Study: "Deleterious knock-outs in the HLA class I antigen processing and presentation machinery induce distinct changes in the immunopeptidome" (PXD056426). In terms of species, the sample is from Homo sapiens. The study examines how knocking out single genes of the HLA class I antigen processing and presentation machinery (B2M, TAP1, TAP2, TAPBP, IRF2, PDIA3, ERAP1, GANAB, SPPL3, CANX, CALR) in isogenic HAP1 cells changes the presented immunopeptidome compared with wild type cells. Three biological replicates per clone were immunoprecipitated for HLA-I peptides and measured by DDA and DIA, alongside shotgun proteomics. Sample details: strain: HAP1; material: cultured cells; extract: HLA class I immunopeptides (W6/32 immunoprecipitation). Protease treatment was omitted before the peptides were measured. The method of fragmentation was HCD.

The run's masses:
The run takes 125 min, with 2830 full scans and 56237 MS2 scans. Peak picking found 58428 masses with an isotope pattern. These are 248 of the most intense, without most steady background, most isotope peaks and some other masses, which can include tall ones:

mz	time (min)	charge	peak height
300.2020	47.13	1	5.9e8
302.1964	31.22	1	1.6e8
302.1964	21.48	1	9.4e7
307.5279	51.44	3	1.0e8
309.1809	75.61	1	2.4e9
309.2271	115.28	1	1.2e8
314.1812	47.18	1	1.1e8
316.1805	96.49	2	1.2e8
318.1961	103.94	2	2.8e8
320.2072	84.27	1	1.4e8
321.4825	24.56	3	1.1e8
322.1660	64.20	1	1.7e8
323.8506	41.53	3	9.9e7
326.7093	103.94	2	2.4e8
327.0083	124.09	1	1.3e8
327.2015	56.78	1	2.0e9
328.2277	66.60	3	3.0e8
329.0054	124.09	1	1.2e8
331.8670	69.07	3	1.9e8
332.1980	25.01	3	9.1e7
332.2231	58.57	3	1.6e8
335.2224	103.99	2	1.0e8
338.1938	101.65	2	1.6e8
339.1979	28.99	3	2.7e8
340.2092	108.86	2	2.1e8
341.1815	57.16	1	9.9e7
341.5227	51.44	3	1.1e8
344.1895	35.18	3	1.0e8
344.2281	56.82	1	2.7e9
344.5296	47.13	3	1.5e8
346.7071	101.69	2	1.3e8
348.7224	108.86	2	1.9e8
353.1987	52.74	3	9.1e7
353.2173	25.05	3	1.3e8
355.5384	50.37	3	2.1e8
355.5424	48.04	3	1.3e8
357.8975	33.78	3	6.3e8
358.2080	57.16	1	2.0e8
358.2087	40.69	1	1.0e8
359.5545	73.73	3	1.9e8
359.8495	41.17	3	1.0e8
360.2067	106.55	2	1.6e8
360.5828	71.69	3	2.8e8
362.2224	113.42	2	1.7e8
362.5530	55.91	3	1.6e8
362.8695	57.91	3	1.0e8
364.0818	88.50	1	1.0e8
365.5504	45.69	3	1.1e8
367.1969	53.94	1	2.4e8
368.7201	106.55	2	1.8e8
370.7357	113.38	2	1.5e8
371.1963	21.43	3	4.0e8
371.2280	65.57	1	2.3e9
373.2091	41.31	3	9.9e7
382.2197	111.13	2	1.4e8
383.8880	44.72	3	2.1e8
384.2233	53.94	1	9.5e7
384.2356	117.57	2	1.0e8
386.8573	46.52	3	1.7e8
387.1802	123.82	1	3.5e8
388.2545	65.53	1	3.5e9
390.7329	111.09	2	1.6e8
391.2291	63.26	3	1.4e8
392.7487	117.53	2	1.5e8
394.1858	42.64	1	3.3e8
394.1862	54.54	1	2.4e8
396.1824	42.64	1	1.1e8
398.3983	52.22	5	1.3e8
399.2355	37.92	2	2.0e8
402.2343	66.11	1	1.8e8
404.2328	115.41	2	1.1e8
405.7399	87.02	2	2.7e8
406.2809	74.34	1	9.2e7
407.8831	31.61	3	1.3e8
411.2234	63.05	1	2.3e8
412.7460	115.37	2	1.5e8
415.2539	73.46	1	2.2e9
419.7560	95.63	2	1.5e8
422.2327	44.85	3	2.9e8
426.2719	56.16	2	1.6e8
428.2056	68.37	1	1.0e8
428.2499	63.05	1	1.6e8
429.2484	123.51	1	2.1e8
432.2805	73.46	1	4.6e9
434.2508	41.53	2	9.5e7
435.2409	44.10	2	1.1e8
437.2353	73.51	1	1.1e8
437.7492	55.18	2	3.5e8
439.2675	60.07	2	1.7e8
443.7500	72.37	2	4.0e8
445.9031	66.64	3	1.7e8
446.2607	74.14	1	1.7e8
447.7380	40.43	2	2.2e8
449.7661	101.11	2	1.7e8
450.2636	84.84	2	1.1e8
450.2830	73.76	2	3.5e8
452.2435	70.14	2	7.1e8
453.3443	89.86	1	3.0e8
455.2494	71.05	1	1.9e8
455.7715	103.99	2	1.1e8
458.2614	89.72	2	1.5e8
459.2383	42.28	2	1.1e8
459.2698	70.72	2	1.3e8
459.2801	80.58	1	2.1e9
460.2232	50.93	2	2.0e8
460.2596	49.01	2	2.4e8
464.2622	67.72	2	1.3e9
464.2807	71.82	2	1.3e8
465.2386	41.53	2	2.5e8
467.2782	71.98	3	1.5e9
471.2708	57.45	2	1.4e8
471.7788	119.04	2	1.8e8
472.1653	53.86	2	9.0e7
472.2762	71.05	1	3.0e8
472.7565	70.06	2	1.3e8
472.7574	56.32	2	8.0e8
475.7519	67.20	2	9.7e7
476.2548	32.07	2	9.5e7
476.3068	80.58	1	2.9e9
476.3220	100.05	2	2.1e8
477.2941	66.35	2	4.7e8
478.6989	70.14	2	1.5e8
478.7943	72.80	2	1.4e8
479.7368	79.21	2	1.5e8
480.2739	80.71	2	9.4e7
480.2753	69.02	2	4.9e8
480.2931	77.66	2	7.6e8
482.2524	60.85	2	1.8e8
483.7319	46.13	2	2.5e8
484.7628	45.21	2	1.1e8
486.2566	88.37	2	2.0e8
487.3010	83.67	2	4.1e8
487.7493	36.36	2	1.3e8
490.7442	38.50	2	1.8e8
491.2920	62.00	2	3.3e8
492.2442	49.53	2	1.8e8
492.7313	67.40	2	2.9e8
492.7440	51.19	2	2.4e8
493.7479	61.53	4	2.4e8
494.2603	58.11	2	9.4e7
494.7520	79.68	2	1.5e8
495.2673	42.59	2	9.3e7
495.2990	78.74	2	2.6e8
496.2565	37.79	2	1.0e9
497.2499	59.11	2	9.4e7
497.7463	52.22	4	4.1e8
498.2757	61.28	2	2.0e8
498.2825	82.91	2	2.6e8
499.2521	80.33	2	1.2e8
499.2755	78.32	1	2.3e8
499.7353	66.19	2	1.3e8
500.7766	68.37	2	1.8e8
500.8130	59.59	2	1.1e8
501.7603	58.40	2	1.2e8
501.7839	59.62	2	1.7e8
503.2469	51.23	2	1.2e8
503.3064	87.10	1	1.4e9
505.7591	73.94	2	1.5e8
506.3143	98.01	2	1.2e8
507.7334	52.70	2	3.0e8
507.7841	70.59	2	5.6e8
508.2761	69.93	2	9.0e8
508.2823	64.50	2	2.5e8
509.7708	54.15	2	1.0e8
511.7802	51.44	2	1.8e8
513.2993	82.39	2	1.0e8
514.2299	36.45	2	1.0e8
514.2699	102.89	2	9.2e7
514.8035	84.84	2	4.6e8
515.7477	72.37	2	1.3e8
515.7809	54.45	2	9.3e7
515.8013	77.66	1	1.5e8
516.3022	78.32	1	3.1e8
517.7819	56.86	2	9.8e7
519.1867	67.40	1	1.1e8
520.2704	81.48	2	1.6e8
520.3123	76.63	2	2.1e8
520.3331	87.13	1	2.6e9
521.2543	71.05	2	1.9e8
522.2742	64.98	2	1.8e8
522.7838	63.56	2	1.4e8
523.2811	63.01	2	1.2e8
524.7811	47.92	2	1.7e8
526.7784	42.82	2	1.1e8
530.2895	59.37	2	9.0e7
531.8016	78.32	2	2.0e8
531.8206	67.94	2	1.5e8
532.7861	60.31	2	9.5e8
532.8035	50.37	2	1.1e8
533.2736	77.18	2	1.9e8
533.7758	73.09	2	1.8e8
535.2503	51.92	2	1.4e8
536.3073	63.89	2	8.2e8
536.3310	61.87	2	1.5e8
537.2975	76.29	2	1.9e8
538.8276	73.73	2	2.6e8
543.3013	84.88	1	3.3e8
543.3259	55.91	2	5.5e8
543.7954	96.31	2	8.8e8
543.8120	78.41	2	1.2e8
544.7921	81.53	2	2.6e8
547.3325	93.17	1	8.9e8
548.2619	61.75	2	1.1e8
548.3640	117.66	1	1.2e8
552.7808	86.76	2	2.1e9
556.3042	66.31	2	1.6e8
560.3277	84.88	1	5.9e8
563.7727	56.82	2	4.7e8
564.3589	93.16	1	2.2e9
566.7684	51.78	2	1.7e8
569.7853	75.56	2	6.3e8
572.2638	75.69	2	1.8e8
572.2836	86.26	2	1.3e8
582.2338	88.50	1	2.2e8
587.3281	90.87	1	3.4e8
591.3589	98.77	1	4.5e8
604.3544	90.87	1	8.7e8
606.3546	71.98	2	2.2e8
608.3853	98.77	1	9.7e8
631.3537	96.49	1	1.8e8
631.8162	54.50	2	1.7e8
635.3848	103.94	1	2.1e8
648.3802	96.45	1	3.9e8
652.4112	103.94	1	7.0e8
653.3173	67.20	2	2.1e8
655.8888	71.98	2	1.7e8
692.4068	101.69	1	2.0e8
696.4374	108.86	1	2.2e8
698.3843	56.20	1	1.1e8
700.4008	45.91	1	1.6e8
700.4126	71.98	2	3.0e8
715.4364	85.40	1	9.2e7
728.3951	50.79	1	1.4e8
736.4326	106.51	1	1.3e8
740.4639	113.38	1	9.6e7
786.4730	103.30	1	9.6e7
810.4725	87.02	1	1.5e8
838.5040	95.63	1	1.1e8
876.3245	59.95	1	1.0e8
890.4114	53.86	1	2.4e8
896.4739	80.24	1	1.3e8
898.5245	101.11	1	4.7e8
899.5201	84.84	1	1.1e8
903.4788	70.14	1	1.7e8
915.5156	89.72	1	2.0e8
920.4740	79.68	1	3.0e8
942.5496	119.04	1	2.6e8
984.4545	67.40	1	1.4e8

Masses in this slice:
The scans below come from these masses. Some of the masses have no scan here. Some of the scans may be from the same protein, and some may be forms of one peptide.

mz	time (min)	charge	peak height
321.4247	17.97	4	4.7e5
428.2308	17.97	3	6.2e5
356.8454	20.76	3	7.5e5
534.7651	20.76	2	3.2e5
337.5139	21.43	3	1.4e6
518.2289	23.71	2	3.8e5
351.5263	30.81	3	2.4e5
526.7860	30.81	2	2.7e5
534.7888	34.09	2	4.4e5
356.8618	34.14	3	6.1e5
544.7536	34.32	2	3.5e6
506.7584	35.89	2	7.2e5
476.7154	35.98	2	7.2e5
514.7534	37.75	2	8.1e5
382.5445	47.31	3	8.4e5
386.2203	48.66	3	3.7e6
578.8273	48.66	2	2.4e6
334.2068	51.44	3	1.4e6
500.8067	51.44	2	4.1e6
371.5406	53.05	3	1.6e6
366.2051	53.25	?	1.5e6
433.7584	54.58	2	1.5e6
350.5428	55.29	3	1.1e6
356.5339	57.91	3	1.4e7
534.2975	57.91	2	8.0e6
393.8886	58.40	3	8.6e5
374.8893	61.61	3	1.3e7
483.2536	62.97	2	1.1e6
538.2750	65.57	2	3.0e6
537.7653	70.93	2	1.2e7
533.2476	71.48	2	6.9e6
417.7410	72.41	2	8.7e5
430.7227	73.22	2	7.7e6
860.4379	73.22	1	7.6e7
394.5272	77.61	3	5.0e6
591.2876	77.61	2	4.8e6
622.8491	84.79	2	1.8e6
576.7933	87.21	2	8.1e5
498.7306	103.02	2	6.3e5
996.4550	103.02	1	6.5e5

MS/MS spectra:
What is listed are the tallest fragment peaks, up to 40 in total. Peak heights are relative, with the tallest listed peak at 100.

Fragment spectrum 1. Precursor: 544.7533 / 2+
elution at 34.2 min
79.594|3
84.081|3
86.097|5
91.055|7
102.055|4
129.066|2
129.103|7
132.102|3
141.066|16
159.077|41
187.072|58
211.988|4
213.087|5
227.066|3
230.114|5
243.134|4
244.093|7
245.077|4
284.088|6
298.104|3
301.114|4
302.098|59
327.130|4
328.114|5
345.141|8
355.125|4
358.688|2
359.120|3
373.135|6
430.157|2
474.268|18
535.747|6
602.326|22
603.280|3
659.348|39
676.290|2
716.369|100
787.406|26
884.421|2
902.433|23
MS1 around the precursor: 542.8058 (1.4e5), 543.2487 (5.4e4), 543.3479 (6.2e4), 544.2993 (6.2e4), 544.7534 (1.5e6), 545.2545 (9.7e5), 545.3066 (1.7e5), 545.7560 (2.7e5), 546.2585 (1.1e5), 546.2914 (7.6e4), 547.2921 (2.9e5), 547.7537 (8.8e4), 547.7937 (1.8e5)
Top hit: GEDAGGGAGREL
ID confidence: 0.99
Runners-up: nothing close
From: Ubiquitin domain-containing protein UBFD1 (UBFD1, O14562)
Fragment matches:
- y1, 132.102
- y4, 474.268
- y6, 602.326
- y7, 659.348
- y8, 716.369
- y8²⁺, 358.688
- y9, 787.406
- y10, 902.433
- b2, 187.072
- b3, 302.098
- b4, 373.135
- b5, 430.157
- y2-H2O, 243.134
- y10-H2O, 884.421
- b3-H2O, 284.088
- b4-H2O, 355.125
- a2, 159.077
- a4, 345.141
- precursor-H2O²⁺, 535.747
- AG internal, 129.066
- ED-H2O internal, 227.066
- DAG internal, 244.093
- ED internal, 245.077
- DAGG internal, 301.114
- immonium L/I, 86.097
- immonium E, 102.055

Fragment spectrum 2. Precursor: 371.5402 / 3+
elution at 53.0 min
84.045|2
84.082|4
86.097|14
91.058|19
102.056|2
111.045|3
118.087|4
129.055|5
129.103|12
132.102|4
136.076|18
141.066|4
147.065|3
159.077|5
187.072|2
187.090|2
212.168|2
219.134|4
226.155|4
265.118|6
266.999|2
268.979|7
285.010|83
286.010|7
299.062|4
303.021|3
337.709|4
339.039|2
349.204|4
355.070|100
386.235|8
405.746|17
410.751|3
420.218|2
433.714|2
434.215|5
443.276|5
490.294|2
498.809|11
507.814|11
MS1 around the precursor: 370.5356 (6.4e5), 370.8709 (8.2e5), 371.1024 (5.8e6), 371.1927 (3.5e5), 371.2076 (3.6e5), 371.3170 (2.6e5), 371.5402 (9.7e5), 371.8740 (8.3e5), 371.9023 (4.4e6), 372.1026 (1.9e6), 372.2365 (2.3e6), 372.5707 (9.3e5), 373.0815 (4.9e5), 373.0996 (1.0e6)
Top hit: YEPKTFKSL
ID confidence: 0.55
Runners-up: nothing close
From: Large ribosomal subunit protein bL20m (MRPL20, Q9BYC9), if the peptide is right
Fragment matches:
- y1, 132.102
- y2, 219.134
- y7²⁺, 410.751
- a2, 265.118
- immonium E-H2O, 84.045
- immonium K-NH3, 84.082
- immonium L/I, 86.097
- immonium E, 102.056
- immonium Y, 136.076

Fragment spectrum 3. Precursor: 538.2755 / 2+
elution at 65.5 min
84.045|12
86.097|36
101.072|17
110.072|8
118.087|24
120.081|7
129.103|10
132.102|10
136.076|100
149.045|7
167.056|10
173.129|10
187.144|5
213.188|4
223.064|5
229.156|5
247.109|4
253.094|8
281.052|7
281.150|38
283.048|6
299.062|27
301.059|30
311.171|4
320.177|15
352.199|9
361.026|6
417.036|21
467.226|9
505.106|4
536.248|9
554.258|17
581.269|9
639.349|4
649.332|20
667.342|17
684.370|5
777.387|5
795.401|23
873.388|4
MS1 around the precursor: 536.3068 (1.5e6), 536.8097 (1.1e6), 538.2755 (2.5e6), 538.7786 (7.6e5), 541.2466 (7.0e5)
Top hit: TIHDSIQYV
ID confidence: 0.99
Runners-up: nothing close
From: Glypican-3 (GPC3, P51654)
Fragment matches:
- y1, 118.087
- y2, 281.150
- b3, 352.199
- b4, 467.226
- b5, 554.258
- b6, 667.342
- b7, 795.401
- b5-H2O, 536.248
- b6-H2O, 649.332
- b7-H2O, 777.387
- a2, 187.144
- a6, 639.349
- HD internal, 253.094
- immonium Q-NH3, 84.045
- immonium L/I, 86.097
- immonium Q, 101.072
- immonium H, 110.072
- immonium Y, 136.076

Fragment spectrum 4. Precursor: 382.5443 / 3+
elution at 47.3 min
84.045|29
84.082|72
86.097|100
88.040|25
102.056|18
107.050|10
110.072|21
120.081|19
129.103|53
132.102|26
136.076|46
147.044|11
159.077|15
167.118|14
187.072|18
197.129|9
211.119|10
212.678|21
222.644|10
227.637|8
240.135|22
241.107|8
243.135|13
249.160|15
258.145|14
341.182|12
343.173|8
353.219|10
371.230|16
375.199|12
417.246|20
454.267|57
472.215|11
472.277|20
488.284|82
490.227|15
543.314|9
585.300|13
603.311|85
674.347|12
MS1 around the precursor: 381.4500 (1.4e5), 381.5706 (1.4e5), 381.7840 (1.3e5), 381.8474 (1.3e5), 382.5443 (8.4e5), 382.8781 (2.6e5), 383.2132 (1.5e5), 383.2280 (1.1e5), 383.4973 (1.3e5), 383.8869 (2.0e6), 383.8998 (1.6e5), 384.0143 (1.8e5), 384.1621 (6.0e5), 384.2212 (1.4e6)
Top hit: KELTADAREL
ID confidence: 0.99
Runners-up: nothing close
From: LIM and senescent cell antigen-like-containing domain protein 1 (LIMS1, P48059)
Fragment matches:
- y1, 132.102
- y3, 417.246
- y4, 488.284
- y5, 603.311
- y6, 674.347
- b2, 258.145
- b3, 371.230
- b4, 472.277
- b5, 543.314
- y2-H2O, 243.135
- y5-H2O, 585.300
- b2-H2O, 240.135
- b3-H2O, 353.219
- b4-H2O, 454.267
- b4-H2O²⁺, 227.637
- AD-CO internal, 159.077
- AD internal, 187.072
- DAR internal, 343.173
- DARE internal, 472.215
- immonium E-H2O, 84.045
- immonium K-NH3, 84.082
- immonium L/I, 86.097
- immonium D, 88.040
- immonium E, 102.056

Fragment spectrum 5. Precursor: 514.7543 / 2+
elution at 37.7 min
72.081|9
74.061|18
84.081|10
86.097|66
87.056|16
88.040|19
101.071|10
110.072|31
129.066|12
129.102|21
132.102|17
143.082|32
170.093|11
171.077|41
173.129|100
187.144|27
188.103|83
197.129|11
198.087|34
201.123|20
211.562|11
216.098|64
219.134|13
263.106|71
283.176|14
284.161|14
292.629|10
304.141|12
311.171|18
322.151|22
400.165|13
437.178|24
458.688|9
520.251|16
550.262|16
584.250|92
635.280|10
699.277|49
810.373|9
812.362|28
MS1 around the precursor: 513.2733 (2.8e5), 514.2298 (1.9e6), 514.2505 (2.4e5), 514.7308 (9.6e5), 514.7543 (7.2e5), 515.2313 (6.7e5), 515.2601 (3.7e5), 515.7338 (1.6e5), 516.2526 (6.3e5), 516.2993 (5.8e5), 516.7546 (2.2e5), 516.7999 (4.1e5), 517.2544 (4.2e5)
Top hit: SIQSHQESL
ID confidence: 0.50
Runners-up: QSLDQHTSL [0.20]
From: Fanconi anemia group I protein (FANCI, Q9NVI1), if the peptide is right
Fragment matches (best match):
- y1, 132.102
- y2, 219.134
- b2, 201.123
- b7, 810.373
- b3-H2O, 311.171
- a2, 173.129
- immonium L/I, 86.097
- immonium Q, 101.071
- immonium H, 110.072

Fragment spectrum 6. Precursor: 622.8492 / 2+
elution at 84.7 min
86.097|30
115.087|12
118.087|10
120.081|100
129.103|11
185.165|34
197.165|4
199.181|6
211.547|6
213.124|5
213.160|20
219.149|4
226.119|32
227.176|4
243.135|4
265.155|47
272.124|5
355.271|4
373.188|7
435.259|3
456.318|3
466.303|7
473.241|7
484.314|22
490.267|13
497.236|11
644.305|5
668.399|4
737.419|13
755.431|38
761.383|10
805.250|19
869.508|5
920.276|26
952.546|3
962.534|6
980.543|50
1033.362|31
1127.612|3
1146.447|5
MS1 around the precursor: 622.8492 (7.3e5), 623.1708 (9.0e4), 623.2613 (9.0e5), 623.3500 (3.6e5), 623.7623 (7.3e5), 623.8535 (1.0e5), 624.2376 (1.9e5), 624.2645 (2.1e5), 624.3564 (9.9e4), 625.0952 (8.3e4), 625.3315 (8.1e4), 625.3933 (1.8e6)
Top hit: KLLEPSSPQFV
ID confidence: 0.99
Runners-up: nothing close
From: Fanconi anemia group I protein (FANCI, Q9NVI1)
Fragment matches:
- y1, 118.087
- y2, 265.155
- y4, 490.267
- y7, 761.383
- b3, 355.271
- b4, 484.314
- b6, 668.399
- b7, 755.431
- b9, 980.543
- b10, 1127.612
- y4-NH3, 473.241
- b4-H2O, 466.303
- b7-H2O, 737.419
- b9-H2O, 962.534
- a4, 456.318
- a9, 952.546
- LL-CO internal, 199.181
- PQ internal, 226.119
- LL internal, 227.176
- LE internal, 243.135
- PSS internal, 272.124
- PQF internal, 373.188
- PSSPQ internal, 497.236
- PSSPQF internal, 644.305
- immonium L/I, 86.097
- immonium F, 120.081

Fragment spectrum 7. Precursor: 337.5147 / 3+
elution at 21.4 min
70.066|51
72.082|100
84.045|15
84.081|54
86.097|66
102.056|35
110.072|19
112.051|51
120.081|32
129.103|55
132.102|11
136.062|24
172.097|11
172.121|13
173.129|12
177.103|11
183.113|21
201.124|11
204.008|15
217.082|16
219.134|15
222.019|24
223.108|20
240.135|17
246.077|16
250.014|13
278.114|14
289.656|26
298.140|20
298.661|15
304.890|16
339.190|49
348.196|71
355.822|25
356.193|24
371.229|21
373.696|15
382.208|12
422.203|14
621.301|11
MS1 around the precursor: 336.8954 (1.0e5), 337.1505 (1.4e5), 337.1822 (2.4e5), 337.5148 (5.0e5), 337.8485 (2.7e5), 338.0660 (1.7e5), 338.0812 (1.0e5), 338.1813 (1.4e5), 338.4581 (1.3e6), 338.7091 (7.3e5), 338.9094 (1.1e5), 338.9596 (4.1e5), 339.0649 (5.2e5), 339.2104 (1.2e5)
Top hit: VTDPKNHTV
ID confidence: 0.99
Runners-up: nothing close
From: Myotubularin-related protein 12 (MTMR12, Q9C0I1)
Fragment matches:
- y2, 219.134
- y3, 356.193
- y6²⁺, 348.196
- b2, 201.124
- y6-H2O²⁺, 339.190
- b2-H2O, 183.113
- b3-H2O, 298.140
- a2, 173.129
- immonium P, 70.066
- immonium V, 72.082
- immonium K-NH3, 84.081
- immonium H, 110.072

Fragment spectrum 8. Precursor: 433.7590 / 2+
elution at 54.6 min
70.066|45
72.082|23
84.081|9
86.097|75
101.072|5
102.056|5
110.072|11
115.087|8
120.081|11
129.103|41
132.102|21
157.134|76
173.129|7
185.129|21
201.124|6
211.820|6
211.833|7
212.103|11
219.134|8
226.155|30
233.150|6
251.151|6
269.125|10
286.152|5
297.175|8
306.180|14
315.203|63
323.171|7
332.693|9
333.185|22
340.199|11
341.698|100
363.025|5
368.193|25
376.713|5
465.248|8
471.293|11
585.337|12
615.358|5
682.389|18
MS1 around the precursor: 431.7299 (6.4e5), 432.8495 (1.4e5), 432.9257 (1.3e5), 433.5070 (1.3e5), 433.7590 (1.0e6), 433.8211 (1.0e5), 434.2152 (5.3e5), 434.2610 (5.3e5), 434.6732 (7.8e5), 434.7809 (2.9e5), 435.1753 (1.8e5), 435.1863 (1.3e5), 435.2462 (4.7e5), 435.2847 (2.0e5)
Top hit: ALPNGVPKA
ID confidence: 0.99
Runners-up: nothing close
From: (E3-independent) E2 ubiquitin-conjugating enzyme (UBE2O, Q9C0C9)
Fragment matches:
- y3, 315.203
- y5, 471.293
- y6, 585.337
- y7, 682.389
- y7²⁺, 341.698
- b2, 185.129
- y2-NH3, 201.124
- y7-NH3²⁺, 333.185
- a2, 157.134
- PN internal, 212.103
- PK internal, 226.155
- PNG internal, 269.125
- PNGV internal, 368.193
- PNGVP internal, 465.248
- immonium P, 70.066
- immonium V, 72.082
- immonium K-NH3, 84.081
- immonium L/I, 86.097

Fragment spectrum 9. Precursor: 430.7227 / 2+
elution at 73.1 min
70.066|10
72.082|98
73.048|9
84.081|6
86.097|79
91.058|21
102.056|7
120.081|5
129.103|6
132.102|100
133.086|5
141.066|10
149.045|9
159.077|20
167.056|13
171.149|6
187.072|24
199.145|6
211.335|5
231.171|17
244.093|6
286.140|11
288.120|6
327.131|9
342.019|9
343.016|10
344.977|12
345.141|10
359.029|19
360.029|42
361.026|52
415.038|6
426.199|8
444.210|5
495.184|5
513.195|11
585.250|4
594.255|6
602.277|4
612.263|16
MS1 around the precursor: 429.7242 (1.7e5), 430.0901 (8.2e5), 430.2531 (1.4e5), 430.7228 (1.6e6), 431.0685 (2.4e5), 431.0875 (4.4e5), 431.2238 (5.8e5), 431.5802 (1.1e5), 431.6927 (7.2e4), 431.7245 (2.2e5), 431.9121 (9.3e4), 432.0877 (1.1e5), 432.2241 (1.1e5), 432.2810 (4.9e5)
Top hit: GEGTGEVVL
ID confidence: 0.99
Runners-up: nothing close
From: Intraflagellar transport protein 57 homolog (IFT57, Q9NWB7)
Fragment matches:
- y1, 132.102
- y2, 231.171
- b2, 187.072
- b3, 244.093
- b4, 345.141
- b4-H2O, 327.131
- b6-H2O, 513.195
- b7-H2O, 612.263
- a2, 159.077
- VV-CO internal, 171.149
- VV internal, 199.145
- GEV internal, 286.140
- EGT internal, 288.120
- immonium V, 72.082
- immonium L/I, 86.097
- immonium E, 102.056

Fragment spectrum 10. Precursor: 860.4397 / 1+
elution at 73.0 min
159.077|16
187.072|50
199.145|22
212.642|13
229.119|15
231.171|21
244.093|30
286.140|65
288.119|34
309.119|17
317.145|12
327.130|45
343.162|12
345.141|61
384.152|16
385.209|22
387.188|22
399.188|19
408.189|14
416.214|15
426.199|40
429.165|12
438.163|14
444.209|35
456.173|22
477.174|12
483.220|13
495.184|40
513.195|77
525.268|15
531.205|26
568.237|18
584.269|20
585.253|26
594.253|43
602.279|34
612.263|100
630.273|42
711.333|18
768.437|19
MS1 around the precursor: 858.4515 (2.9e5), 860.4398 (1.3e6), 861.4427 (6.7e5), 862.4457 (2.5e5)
The same neutral mass as scan 9, at another charge and at about the same time. Shared peaks include that scan's b2, b3, b4 and y2.
Top hit: GEGTGEVVL
ID confidence: 0.99
Runners-up: nothing close
From: Intraflagellar transport protein 57 homolog (IFT57, Q9NWB7)
Fragment matches:
- y2, 231.171
- b2, 187.072
- b3, 244.093
- b4, 345.141
- b6, 531.205
- b7, 630.273
- b4-H2O, 327.130
- b5-H2O, 384.152
- b6-H2O, 513.195
- b7-H2O, 612.263
- b8-H2O, 711.333
- a2, 159.077
- a4, 317.145
- a7, 602.279
- VV internal, 199.145
- EV internal, 229.119
- GEV internal, 286.140
- EGT internal, 288.119
- GEVV internal, 385.209
- TGEV internal, 387.188

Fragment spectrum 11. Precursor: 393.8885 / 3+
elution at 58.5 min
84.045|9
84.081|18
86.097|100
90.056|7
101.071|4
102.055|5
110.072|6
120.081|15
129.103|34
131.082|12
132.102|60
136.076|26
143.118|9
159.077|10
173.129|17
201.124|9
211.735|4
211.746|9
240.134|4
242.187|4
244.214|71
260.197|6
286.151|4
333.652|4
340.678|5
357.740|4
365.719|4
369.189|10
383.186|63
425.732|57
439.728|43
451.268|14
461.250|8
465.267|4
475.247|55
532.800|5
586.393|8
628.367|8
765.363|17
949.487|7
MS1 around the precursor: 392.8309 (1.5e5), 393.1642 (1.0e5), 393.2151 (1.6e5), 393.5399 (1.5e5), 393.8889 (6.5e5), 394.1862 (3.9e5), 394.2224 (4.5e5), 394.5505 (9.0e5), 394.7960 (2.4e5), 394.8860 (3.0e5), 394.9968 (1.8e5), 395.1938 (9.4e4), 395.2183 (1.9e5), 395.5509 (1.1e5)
Top hit: VEGREHGIAVL
ID confidence: 0.99
Runners-up: nothing close
From: Obscurin-like protein 1 (OBSL1, O75147)
Fragment matches:
- y1, 132.102
- b7, 765.363
- b7²⁺, 383.186
- b8²⁺, 439.728
- b9, 949.487
- b9²⁺, 475.247
- a2, 201.124
- RE internal, 286.151
- immonium E-H2O, 84.045
- immonium L/I, 86.097
- immonium E, 102.055
- immonium H, 110.072

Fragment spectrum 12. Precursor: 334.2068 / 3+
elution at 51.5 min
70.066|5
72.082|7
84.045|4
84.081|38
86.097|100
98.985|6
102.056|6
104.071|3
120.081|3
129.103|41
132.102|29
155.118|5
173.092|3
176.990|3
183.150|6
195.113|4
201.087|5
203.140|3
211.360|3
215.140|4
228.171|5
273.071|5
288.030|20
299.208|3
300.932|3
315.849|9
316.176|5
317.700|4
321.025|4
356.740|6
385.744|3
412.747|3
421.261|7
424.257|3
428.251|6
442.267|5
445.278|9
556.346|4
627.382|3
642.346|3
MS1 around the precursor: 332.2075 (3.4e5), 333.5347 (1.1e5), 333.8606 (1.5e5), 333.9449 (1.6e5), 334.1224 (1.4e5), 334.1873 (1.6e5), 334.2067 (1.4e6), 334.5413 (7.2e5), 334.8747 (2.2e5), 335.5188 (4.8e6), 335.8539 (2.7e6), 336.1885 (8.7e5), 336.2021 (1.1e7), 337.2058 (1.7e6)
Top hit: KVAEKLEAL
ID confidence: 0.99
Runners-up: nothing close
From: Ran-specific GTPase-activating protein (RANBP1, P43487)
Fragment matches:
- y1, 132.102
- y2, 203.140
- b2, 228.171
- b3, 299.208
- b4, 428.251
- b5, 556.346
- AE-CO internal, 173.092
- AE internal, 201.087
- AEKL internal, 442.267
- immonium V, 72.082
- immonium E-H2O, 84.045
- immonium K-NH3, 84.081
- immonium L/I, 86.097
- immonium E, 102.056

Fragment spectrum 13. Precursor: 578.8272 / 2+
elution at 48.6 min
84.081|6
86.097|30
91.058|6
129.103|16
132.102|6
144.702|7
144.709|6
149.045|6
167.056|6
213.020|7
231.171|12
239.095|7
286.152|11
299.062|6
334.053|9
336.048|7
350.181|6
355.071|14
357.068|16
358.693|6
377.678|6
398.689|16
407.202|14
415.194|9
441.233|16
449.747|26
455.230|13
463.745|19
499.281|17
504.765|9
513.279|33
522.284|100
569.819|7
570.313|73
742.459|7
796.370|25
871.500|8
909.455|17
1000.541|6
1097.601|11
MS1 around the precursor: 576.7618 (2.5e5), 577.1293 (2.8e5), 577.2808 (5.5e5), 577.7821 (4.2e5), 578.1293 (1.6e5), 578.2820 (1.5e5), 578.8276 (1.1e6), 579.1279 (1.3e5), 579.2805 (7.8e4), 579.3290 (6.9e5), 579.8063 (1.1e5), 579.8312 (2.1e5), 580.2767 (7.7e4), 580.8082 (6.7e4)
Top hit: REERQNIVL
ID confidence: 0.99
Runners-up: nothing close
From: Vacuole membrane protein 1 (VMP1, Q96GC9)
Fragment matches:
- y1, 132.102
- y2, 231.171
- y6, 742.459
- y7, 871.500
- y8, 1000.541
- b2, 286.152
- b3, 415.194
- b5²⁺, 350.181
- b6²⁺, 407.202
- b7²⁺, 463.745
- b8²⁺, 513.279
- b6-NH3, 796.370
- b6-NH3²⁺, 398.689
- b7-NH3, 909.455
- b7-NH3²⁺, 455.230
- b8-NH3²⁺, 504.765
- precursor-H2O²⁺, 569.819
- precursor-NH3²⁺, 570.313
- immonium L/I, 86.097

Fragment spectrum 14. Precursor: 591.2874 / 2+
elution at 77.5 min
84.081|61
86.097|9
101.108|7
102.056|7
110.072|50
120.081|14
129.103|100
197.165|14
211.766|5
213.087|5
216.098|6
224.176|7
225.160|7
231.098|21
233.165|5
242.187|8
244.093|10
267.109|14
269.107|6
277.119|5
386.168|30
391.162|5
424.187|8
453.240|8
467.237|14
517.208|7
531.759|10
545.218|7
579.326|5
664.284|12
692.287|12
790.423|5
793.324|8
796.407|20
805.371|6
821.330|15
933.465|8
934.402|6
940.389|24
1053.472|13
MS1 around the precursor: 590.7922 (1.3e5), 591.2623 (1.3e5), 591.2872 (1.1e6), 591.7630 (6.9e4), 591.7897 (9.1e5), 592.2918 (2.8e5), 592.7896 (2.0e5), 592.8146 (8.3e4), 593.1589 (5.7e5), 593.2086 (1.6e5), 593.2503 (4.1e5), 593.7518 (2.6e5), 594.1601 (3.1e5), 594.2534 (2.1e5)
Top hit: KLFEFMHET
ID confidence: 0.99
Runners-up: nothing close
From: Exportin-1 (XPO1, O14980)
Fragment matches:
- y3, 386.168
- y4, 517.208
- y5, 664.284
- y6, 793.324
- y7, 940.389
- y8, 1053.472
- b2, 242.187
- b6, 796.407
- b7, 933.465
- b7²⁺, 467.237
- b8²⁺, 531.759
- y1-H2O, 102.056
- y2-H2O, 231.098
- b2-H2O, 224.176
- b2-NH3, 225.160
- a1, 101.108
- HE internal, 267.109
- MH internal, 269.107
- FE internal, 277.119
- FEF internal, 424.187
- EFMH internal, 545.218
- immonium K-NH3, 84.081
- immonium L/I, 86.097
- immonium H, 110.072
- immonium F, 120.081

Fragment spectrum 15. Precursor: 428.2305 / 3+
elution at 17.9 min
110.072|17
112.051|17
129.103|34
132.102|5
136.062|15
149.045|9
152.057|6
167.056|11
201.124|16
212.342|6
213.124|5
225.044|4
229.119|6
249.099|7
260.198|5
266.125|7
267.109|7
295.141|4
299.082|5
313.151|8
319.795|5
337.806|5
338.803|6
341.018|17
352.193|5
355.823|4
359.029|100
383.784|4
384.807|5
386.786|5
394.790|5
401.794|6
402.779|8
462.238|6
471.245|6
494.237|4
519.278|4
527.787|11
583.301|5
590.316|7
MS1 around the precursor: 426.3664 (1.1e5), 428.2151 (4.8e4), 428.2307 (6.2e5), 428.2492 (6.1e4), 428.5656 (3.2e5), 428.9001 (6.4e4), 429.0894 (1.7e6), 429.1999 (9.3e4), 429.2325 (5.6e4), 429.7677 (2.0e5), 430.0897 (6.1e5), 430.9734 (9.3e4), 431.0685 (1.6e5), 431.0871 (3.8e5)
Top hit: VEHQAKAGSDKL
ID confidence: 0.99
Runners-up: nothing close
From: Ubiquitin carboxyl-terminal hydrolase 3 (USP3, Q9Y6I4)
Fragment matches:
- y1, 132.102
- y2, 260.198
- y5, 519.278
- y6, 590.316
- y10²⁺, 527.787
- y10³⁺, 352.193
- b2, 229.119
- b4, 494.237
- y11-H2O²⁺, 583.301
- a2, 201.124
- immonium H, 110.072

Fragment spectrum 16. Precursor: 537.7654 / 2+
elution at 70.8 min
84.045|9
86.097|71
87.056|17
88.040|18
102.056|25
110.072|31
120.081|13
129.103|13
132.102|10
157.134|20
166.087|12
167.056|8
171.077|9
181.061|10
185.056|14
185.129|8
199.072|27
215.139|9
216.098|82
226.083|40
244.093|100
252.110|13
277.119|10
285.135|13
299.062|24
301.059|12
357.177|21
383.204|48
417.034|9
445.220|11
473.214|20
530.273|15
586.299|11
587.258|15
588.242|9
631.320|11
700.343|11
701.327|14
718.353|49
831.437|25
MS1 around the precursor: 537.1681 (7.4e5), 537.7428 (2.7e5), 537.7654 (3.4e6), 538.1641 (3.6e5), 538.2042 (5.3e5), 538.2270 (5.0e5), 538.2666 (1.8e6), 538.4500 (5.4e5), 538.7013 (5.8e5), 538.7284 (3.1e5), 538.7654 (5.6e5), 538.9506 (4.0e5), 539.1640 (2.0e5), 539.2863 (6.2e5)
Top hit: NEISTFHNL
ID confidence: 0.99
Runners-up: nothing close
From: Glypican-3 (GPC3, P51654)
Fragment matches:
- y1, 132.102
- y3, 383.204
- y4, 530.273
- y5, 631.320
- y6, 718.353
- y7, 831.437
- b2, 244.093
- b3, 357.177
- y6-H2O, 700.343
- y6-NH3, 701.327
- b2-H2O, 226.083
- a1, 87.056
- a2, 216.098
- HN internal, 252.110
- FH internal, 285.135
- STFH internal, 473.214
- immonium E-H2O, 84.045
- immonium L/I, 86.097
- immonium E, 102.056
- immonium H, 110.072
- immonium F, 120.081

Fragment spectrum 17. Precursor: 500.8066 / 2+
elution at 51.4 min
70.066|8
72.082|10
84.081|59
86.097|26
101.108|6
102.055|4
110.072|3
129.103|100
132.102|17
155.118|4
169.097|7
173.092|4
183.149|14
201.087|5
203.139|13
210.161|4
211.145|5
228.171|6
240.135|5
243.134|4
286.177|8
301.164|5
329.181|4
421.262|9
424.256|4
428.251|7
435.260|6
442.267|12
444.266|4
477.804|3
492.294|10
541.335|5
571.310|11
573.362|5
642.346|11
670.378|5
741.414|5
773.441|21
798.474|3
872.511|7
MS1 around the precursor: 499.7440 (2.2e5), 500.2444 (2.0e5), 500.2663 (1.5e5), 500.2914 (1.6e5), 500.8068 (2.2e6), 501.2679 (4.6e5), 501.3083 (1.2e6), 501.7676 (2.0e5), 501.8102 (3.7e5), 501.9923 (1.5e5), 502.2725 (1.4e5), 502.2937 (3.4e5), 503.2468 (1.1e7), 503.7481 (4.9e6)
The same neutral mass as scan 12, in a different charge state and at about the same time. The peaks in common include that scan's b2, b4, y1 and y2.
Top hit: KVAEKLEAL
ID confidence: 0.98
Runners-up: nothing close
From: Ran-specific GTPase-activating protein (RANBP1, P43487)
Fragment matches:
- y1, 132.102
- y2, 203.139
- y5, 573.362
- y7, 773.441
- y8, 872.511
- b2, 228.171
- b4, 428.251
- b7, 798.474
- b8²⁺, 435.260
- b2-H2O, 210.161
- b2-NH3, 211.145
- a1, 101.108
- precursor-NH3²⁺, 492.294
- AEK internal, 329.181
- AEKL internal, 442.267
- immonium V, 72.082
- immonium K-NH3, 84.081
- immonium L/I, 86.097
- immonium E, 102.055

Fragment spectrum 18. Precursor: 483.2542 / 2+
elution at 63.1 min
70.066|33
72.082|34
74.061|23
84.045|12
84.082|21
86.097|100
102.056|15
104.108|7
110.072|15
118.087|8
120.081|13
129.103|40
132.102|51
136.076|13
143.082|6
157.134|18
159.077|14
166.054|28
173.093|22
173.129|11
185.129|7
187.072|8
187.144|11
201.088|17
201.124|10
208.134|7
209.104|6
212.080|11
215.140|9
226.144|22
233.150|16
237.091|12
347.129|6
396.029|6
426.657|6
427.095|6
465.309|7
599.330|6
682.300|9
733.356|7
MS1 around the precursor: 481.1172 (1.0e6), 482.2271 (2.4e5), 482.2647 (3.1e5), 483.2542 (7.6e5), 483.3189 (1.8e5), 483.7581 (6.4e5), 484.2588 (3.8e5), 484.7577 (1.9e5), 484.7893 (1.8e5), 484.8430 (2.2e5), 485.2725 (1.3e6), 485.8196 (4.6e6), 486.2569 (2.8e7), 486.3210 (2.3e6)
Top hit: none found

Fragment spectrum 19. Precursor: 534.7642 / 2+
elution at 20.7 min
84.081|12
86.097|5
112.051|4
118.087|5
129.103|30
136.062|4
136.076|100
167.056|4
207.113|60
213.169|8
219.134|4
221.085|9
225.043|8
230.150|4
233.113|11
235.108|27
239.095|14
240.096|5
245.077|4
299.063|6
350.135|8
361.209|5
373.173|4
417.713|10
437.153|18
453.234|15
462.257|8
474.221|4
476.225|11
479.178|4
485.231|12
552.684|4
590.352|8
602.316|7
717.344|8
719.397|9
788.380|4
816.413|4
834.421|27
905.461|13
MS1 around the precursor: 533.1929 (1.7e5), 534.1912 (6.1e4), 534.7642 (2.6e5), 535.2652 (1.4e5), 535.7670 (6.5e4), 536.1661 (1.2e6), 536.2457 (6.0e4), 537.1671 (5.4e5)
Top hit: YADEKTKDV
ID confidence: 0.99
Runners-up: nothing close
From: A-kinase anchor protein 12 (AKAP12, Q02952)
Fragment matches:
- y1, 118.087
- y2, 233.113
- y3, 361.209
- y4, 462.257
- y5, 590.352
- y6, 719.397
- y7, 834.421
- y7²⁺, 417.713
- y8, 905.461
- y8²⁺, 453.234
- b2, 235.108
- b3, 350.135
- b4, 479.178
- b8²⁺, 476.225
- y7-H2O, 816.413
- a2, 207.113
- KT internal, 230.150
- DE internal, 245.077
- DEK internal, 373.173
- DEKT internal, 474.221
- immonium K-NH3, 84.081
- immonium Y, 136.076

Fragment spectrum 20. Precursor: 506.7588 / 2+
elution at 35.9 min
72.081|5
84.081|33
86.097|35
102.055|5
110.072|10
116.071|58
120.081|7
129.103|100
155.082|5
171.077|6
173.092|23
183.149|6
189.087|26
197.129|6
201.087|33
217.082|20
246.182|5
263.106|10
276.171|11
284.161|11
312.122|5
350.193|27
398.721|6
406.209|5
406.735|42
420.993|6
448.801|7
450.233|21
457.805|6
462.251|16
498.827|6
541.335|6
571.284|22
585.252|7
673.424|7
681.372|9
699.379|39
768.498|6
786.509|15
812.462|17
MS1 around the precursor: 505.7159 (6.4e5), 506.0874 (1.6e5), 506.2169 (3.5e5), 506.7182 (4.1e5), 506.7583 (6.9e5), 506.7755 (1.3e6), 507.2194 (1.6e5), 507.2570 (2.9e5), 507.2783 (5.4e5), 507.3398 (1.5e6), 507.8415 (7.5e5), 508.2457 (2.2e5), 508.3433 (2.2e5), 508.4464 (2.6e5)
Top hit: SEFKYNKP
ID confidence: 0.35
Runners-up: TPRTDAPTPG [0.05]
From: Ubiquitin-conjugating enzyme E2 T (UBE2T, Q9NPD8), if the peptide is right
Fragment matches (best match):
- y1, 116.071
- y6²⁺, 398.721
- b2, 217.082
- a2, 189.087
- immonium K-NH3, 84.081
- immonium E, 102.055
- immonium F, 120.081

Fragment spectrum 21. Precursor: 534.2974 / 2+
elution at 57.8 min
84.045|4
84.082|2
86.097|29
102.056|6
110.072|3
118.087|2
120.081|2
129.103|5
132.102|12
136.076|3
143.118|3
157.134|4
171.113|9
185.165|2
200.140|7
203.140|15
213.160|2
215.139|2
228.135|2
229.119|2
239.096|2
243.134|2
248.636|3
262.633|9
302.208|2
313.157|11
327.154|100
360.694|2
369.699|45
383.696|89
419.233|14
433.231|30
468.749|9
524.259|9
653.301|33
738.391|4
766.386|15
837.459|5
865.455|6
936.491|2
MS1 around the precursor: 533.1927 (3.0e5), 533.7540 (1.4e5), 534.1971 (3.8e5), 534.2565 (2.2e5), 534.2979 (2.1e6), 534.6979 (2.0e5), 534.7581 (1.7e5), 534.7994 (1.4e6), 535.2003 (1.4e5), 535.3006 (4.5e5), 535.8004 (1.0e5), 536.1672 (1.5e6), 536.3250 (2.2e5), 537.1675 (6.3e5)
Top hit: RETHEIVAL
ID confidence: 0.99
Runners-up: nothing close
From: Cyclin-dependent kinase 5 (CDK5, Q00535)
Fragment matches:
- y1, 132.102
- y2, 203.140
- y3, 302.208
- b4, 524.259
- b4²⁺, 262.633
- b5, 653.301
- b5²⁺, 327.154
- b6, 766.386
- b6²⁺, 383.696
- b7, 865.455
- b7²⁺, 433.231
- b8, 936.491
- b8²⁺, 468.749
- a6, 738.391
- a7, 837.459
- VA-CO internal, 143.118
- VA internal, 171.113
- IV-CO internal, 185.165
- IV internal, 213.160
- EI-CO internal, 215.139
- EI internal, 243.134
- immonium E-H2O, 84.045
- immonium L/I, 86.097
- immonium E, 102.056
- immonium H, 110.072

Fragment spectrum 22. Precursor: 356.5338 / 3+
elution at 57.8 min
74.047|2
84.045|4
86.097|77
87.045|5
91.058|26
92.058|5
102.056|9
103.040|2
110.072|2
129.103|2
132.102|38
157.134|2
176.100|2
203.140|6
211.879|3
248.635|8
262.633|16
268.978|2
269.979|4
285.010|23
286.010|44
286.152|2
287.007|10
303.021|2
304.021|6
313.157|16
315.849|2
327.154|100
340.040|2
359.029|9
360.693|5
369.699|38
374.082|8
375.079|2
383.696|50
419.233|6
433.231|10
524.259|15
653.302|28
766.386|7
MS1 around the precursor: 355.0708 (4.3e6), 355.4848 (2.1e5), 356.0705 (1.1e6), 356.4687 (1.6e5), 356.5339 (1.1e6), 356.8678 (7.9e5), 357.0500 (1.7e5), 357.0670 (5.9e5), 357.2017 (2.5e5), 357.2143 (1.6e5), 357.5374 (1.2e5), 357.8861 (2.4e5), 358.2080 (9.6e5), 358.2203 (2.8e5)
Same neutral mass as scan 21, at another charge and at about the same time. Recurring here: that scan's b4²⁺, b5, b5²⁺, b6, b6²⁺, b7²⁺, y1 and y2.
Top hit: RETHEIVAL
ID confidence: 0.99
Runners-up: nothing close
From: Cyclin-dependent kinase 5 (CDK5, Q00535)
Fragment matches:
- y1, 132.102
- y2, 203.140
- b2, 286.152
- b4, 524.259
- b4²⁺, 262.633
- b5, 653.302
- b5²⁺, 327.154
- b6, 766.386
- b6²⁺, 383.696
- b7²⁺, 433.231
- immonium E-H2O, 84.045
- immonium L/I, 86.097
- immonium E, 102.056
- immonium H, 110.072

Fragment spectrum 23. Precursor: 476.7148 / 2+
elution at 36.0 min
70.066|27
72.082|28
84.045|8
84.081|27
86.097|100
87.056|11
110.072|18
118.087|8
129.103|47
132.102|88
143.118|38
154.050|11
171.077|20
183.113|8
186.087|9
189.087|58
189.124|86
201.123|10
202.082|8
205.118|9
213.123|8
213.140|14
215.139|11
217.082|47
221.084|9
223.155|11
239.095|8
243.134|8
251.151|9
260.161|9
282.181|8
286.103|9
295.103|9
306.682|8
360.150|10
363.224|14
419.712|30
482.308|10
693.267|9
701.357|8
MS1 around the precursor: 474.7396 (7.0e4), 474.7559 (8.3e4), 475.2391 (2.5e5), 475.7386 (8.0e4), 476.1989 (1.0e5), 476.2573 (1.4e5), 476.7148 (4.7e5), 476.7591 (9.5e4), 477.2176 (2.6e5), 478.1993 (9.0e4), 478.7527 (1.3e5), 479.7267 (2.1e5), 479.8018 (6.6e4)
Top hit: SESTSSNAGL
ID confidence: 0.90
Runners-up: nothing close
From: Adrenocortical dysplasia protein homolog (ACD, Q96AP0)
Fragment matches:
- y1, 132.102
- y2, 189.124
- y3, 260.161
- b2, 217.082
- b7, 693.267
- b3-H2O, 286.103
- a2, 189.087
- NA internal, 186.087
- SN internal, 202.082
- SSNA internal, 360.150
- immonium E-H2O, 84.045
- immonium L/I, 86.097
- immonium N, 87.056

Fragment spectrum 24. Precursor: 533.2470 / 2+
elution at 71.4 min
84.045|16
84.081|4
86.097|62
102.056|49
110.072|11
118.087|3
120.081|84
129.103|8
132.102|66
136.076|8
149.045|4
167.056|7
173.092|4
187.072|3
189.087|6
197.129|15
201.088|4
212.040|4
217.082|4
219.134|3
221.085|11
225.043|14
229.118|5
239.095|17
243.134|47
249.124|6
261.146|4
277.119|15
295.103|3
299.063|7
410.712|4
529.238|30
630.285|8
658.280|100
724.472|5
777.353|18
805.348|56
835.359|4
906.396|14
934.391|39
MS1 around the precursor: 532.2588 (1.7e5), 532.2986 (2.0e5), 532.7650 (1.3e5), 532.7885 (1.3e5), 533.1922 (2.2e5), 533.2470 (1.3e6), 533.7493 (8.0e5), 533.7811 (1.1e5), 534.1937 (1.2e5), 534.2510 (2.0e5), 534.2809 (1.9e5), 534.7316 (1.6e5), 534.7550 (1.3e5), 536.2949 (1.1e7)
Top hit: REAGDEFEL
ID confidence: 0.99
Runners-up: nothing close
From: Bcl-2-like protein 1 (BCL2L1, Q07817)
Fragment matches:
- y1, 132.102
- y2, 261.146
- b5, 529.238
- b6, 658.280
- b7, 805.348
- b8, 934.391
- y2-H2O, 243.134
- a6, 630.285
- a7, 777.353
- a8, 906.396
- EA-CO internal, 173.092
- EA internal, 201.088
- EF-CO internal, 249.124
- EF internal, 277.119
- immonium E-H2O, 84.045
- immonium L/I, 86.097
- immonium E, 102.056
- immonium F, 120.081

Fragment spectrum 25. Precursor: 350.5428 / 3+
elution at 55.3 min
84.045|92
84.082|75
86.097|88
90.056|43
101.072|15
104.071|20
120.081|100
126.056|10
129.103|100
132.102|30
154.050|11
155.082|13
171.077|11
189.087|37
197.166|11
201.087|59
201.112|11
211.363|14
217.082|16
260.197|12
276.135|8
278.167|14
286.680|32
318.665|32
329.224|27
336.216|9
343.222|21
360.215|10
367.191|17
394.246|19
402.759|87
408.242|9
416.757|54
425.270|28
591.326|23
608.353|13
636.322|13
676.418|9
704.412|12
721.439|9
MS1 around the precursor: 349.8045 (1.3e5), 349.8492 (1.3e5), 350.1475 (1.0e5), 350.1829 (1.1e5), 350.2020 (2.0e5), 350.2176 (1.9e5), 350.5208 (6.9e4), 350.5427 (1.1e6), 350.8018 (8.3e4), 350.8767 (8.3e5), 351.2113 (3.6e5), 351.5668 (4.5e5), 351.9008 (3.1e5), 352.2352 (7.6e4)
Top hit: KLSSRIFQA
ID confidence: 0.99
Runners-up: nothing close
From: BCL-6 corepressor-like protein 1 (BCORL1, Q5H9F3)
Fragment matches:
- y1, 90.056
- b5²⁺, 286.680
- b6²⁺, 343.222
- b7²⁺, 416.757
- y2-NH3, 201.087
- b5-NH3²⁺, 278.167
- b7-NH3²⁺, 408.242
- immonium Q-NH3, 84.045
- immonium K-NH3, 84.082
- immonium L/I, 86.097
- immonium Q, 101.072
- immonium F, 120.081

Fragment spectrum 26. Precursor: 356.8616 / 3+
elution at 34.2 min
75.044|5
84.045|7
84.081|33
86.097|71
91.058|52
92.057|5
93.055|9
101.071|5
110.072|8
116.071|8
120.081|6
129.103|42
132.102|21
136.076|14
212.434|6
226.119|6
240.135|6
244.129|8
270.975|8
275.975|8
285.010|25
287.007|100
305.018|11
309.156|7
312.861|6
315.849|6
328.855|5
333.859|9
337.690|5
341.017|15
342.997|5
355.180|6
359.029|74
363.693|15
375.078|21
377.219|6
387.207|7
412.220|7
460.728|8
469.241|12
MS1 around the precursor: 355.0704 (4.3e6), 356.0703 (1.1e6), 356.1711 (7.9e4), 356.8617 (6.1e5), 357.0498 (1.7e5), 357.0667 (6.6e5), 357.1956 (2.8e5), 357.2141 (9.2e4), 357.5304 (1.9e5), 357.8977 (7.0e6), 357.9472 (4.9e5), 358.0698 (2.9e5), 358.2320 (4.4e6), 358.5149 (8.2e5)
Top hit: KEQDKPPNL
ID confidence: 0.90
Runners-up: nothing close
From: Peptidyl-prolyl cis-trans isomerase-like 4 (PPIL4, Q8WUA2)
Fragment matches:
- y1, 132.102
- b6²⁺, 363.693
- b7²⁺, 412.220
- b8²⁺, 469.241
- b2-H2O, 240.135
- b6-NH3²⁺, 355.180
- b8-NH3²⁺, 460.728
- PPN internal, 309.156
- immonium E-H2O, 84.045
- immonium K-NH3, 84.081
- immonium L/I, 86.097
- immonium Q, 101.071

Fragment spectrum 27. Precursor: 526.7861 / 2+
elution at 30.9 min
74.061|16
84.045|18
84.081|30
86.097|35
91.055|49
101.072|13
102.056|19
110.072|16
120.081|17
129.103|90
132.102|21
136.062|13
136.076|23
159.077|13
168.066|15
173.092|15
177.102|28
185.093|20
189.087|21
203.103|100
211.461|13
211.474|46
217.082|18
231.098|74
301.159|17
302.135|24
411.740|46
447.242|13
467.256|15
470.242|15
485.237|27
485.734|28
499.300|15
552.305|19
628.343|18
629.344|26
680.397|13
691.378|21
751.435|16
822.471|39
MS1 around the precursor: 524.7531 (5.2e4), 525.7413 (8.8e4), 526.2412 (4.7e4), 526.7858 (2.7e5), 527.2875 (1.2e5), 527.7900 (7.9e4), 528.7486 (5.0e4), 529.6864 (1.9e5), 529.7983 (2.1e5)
Top hit: TEAAKKEYL
ID confidence: 0.99
Runners-up: nothing close
From: TOX high mobility group box family member 3 (TOX3, O15405) (or a close relative)
Fragment matches:
- y1, 132.102
- y4, 552.305
- y5, 680.397
- y6, 751.435
- y7, 822.471
- y7²⁺, 411.740
- b2, 231.098
- b3, 302.135
- y8-H2O²⁺, 467.256
- a1, 74.061
- a2, 203.103
- immonium E-H2O, 84.045
- immonium K-NH3, 84.081
- immonium L/I, 86.097
- immonium E, 102.056
- immonium Y, 136.076

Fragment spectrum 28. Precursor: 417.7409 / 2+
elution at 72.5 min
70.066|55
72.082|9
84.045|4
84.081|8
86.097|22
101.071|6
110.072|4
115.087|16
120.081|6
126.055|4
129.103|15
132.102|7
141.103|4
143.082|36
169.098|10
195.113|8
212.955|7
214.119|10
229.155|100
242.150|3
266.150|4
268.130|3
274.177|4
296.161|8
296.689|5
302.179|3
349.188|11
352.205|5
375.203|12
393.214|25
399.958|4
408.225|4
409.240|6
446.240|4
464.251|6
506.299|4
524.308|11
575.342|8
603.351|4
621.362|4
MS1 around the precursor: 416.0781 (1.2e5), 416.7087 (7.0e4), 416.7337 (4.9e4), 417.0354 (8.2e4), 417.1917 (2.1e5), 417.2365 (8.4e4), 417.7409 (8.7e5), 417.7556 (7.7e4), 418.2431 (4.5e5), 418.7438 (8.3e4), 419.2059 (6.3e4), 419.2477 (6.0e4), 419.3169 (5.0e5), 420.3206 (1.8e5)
Top hit: AAAPPPTPL
ID confidence: 0.95
Runners-up: nothing close
From: Transcription factor JunD (JUND, P17535)
Fragment matches:
- y1, 132.102
- y2, 229.155
- y5, 524.308
- y6, 621.362
- b2, 143.082
- b3, 214.119
- b5, 408.225
- y5-H2O, 506.299
- y6-H2O, 603.351
- a2, 115.087
- AP-CO internal, 141.103
- AP internal, 169.098
- PP internal, 195.113
- APP internal, 266.150
- PPT internal, 296.161
- PPPT internal, 393.214
- immonium P, 70.066
- immonium L/I, 86.097

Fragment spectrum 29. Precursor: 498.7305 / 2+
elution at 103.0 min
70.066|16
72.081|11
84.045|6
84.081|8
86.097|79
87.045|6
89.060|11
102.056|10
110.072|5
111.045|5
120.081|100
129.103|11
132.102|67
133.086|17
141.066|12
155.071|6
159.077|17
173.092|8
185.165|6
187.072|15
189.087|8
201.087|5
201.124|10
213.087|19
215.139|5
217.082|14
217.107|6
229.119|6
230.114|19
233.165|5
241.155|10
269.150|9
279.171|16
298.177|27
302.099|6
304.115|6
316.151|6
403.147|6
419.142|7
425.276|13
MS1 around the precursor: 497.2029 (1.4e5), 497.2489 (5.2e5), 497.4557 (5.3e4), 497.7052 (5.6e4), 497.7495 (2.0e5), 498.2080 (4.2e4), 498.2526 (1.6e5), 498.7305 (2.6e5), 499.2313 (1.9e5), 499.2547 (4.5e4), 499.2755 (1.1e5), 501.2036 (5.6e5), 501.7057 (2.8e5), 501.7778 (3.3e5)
Top hit: GEDTSDLFL
ID confidence: 0.98
Runners-up: nothing close
From: Exportin-1 (XPO1, O14980)
Fragment matches:
- y1, 132.102
- y2, 279.171
- b2, 187.072
- b3, 302.099
- b4, 403.147
- a2, 159.077
- TS internal, 189.087
- DL-CO internal, 201.124
- DT internal, 217.082
- DL internal, 229.119
- DTS internal, 304.115
- SDL internal, 316.151
- DTSD internal, 419.142
- immonium E-H2O, 84.045
- immonium L/I, 86.097
- immonium E, 102.056
- immonium F, 120.081

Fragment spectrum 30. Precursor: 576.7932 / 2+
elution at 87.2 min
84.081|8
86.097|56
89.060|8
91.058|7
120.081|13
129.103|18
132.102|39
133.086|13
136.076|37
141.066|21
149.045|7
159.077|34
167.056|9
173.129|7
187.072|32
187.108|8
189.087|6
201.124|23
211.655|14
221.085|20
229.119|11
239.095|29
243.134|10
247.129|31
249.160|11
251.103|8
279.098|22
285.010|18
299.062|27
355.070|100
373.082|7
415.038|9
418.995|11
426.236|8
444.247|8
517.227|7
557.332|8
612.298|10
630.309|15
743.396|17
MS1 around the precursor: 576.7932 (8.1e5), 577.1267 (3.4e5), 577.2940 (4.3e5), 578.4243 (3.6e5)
Top hit: GEDSKLIYDL
ID confidence: 0.98
Runners-up: nothing close
From: Histidine--tRNA ligase, cytoplasmic (HARS1, P12081)
Fragment matches:
- y1, 132.102
- y2, 247.129
- b2, 187.072
- b5, 517.227
- b6, 630.309
- b7, 743.396
- y2-H2O, 229.119
- b6-H2O, 612.298
- a2, 159.077
- DSKL internal, 444.247
- immonium K-NH3, 84.081
- immonium L/I, 86.097
- immonium Y, 136.076

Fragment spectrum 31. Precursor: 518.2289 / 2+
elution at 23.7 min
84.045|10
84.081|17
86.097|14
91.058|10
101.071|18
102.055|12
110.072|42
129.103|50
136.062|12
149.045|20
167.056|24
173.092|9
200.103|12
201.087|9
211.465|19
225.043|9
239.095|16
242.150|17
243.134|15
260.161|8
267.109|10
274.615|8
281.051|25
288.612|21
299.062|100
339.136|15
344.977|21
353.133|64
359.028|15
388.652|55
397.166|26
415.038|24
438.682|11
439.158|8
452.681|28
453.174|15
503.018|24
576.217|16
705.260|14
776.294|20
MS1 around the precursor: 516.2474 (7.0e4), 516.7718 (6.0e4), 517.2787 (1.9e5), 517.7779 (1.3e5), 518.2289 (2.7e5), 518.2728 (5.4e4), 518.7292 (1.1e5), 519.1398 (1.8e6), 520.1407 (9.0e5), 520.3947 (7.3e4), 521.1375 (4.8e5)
Top hit: HEDGHEAQL
ID confidence: 0.99
Runners-up: nothing close
From: POU domain, class 3, transcription factor 1 (POU3F1, Q03052)
Fragment matches:
- y2, 260.161
- b2, 267.109
- b4, 439.158
- b5, 576.217
- b5²⁺, 288.612
- b6, 705.260
- b6²⁺, 353.133
- b7, 776.294
- b7²⁺, 388.652
- b8²⁺, 452.681
- y2-H2O, 242.150
- y2-NH3, 243.134
- immonium E-H2O, 84.045
- immonium L/I, 86.097
- immonium Q, 101.071
- immonium E, 102.055
- immonium H, 110.072

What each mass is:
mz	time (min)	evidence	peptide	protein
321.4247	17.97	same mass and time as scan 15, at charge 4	VEHQAKAGSDKL	USP3
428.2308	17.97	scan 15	VEHQAKAGSDKL	USP3
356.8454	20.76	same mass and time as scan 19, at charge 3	YADEKTKDV	AKAP12
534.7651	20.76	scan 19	YADEKTKDV	AKAP12
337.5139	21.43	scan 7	VTDPKNHTV	MTMR12
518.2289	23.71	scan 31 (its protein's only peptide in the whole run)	HEDGHEAQL	POU3F1 (rests on one peptide)
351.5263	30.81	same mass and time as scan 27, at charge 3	TEAAKKEYL	TOX3 (or a close relative)
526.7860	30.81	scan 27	TEAAKKEYL	TOX3 (or a close relative)
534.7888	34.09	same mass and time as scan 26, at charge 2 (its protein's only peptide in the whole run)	KEQDKPPNL	PPIL4 (rests on one peptide)
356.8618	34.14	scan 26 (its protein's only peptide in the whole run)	KEQDKPPNL	PPIL4 (rests on one peptide)
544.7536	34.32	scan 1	GEDAGGGAGREL	UBFD1
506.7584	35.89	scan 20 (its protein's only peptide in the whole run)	SEFKYNKP (only a guess)	UBE2T, if the peptide is right (rests on one peptide)
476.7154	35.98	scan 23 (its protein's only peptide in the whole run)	SESTSSNAGL	ACD (rests on one peptide)
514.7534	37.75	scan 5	SIQSHQESL (uncertain)	FANCI, if the peptide is right
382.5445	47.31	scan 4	KELTADAREL	LIMS1
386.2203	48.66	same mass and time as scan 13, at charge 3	REERQNIVL	VMP1
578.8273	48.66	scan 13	REERQNIVL	VMP1
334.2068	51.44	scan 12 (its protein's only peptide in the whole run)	KVAEKLEAL	RANBP1 (rests on one peptide)
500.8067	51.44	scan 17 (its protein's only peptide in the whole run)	KVAEKLEAL	RANBP1 (rests on one peptide)
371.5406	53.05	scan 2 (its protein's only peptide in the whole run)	YEPKTFKSL (uncertain)	MRPL20, if the peptide is right (rests on one peptide)
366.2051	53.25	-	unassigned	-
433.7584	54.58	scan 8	ALPNGVPKA	UBE2O
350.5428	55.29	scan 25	KLSSRIFQA	BCORL1
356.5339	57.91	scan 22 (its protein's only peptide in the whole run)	RETHEIVAL	CDK5 (rests on one peptide)
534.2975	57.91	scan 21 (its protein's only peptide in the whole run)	RETHEIVAL	CDK5 (rests on one peptide)
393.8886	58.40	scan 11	VEGREHGIAVL	OBSL1
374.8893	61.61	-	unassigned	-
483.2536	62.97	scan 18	unassigned	-
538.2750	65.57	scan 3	TIHDSIQYV	GPC3
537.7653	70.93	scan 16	NEISTFHNL	GPC3
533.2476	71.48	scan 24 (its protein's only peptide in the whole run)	REAGDEFEL	BCL2L1 (rests on one peptide)
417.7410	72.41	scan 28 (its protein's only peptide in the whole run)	AAAPPPTPL	JUND (rests on one peptide)
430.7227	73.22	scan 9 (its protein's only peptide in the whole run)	GEGTGEVVL	IFT57 (rests on one peptide)
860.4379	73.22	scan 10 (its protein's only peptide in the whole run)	GEGTGEVVL	IFT57 (rests on one peptide)
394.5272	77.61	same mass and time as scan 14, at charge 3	KLFEFMHET	XPO1
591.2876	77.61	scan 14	KLFEFMHET	XPO1
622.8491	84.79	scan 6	KLLEPSSPQFV	FANCI
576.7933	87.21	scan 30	GEDSKLIYDL	HARS1
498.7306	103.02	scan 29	GEDTSDLFL	XPO1
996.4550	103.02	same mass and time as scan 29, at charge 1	GEDTSDLFL	XPO1

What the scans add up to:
- Scans 3 and 16: 2 peptides of Glypican-3 (GPC3, P51654). These scans cover residues 326-334 and 547-555 of its 580 residues.
- Scans 14 and 29: 2 peptides of Exportin-1 (XPO1, O14980). These scans cover residues 568-576 and 1027-1035 of its 1071 residues.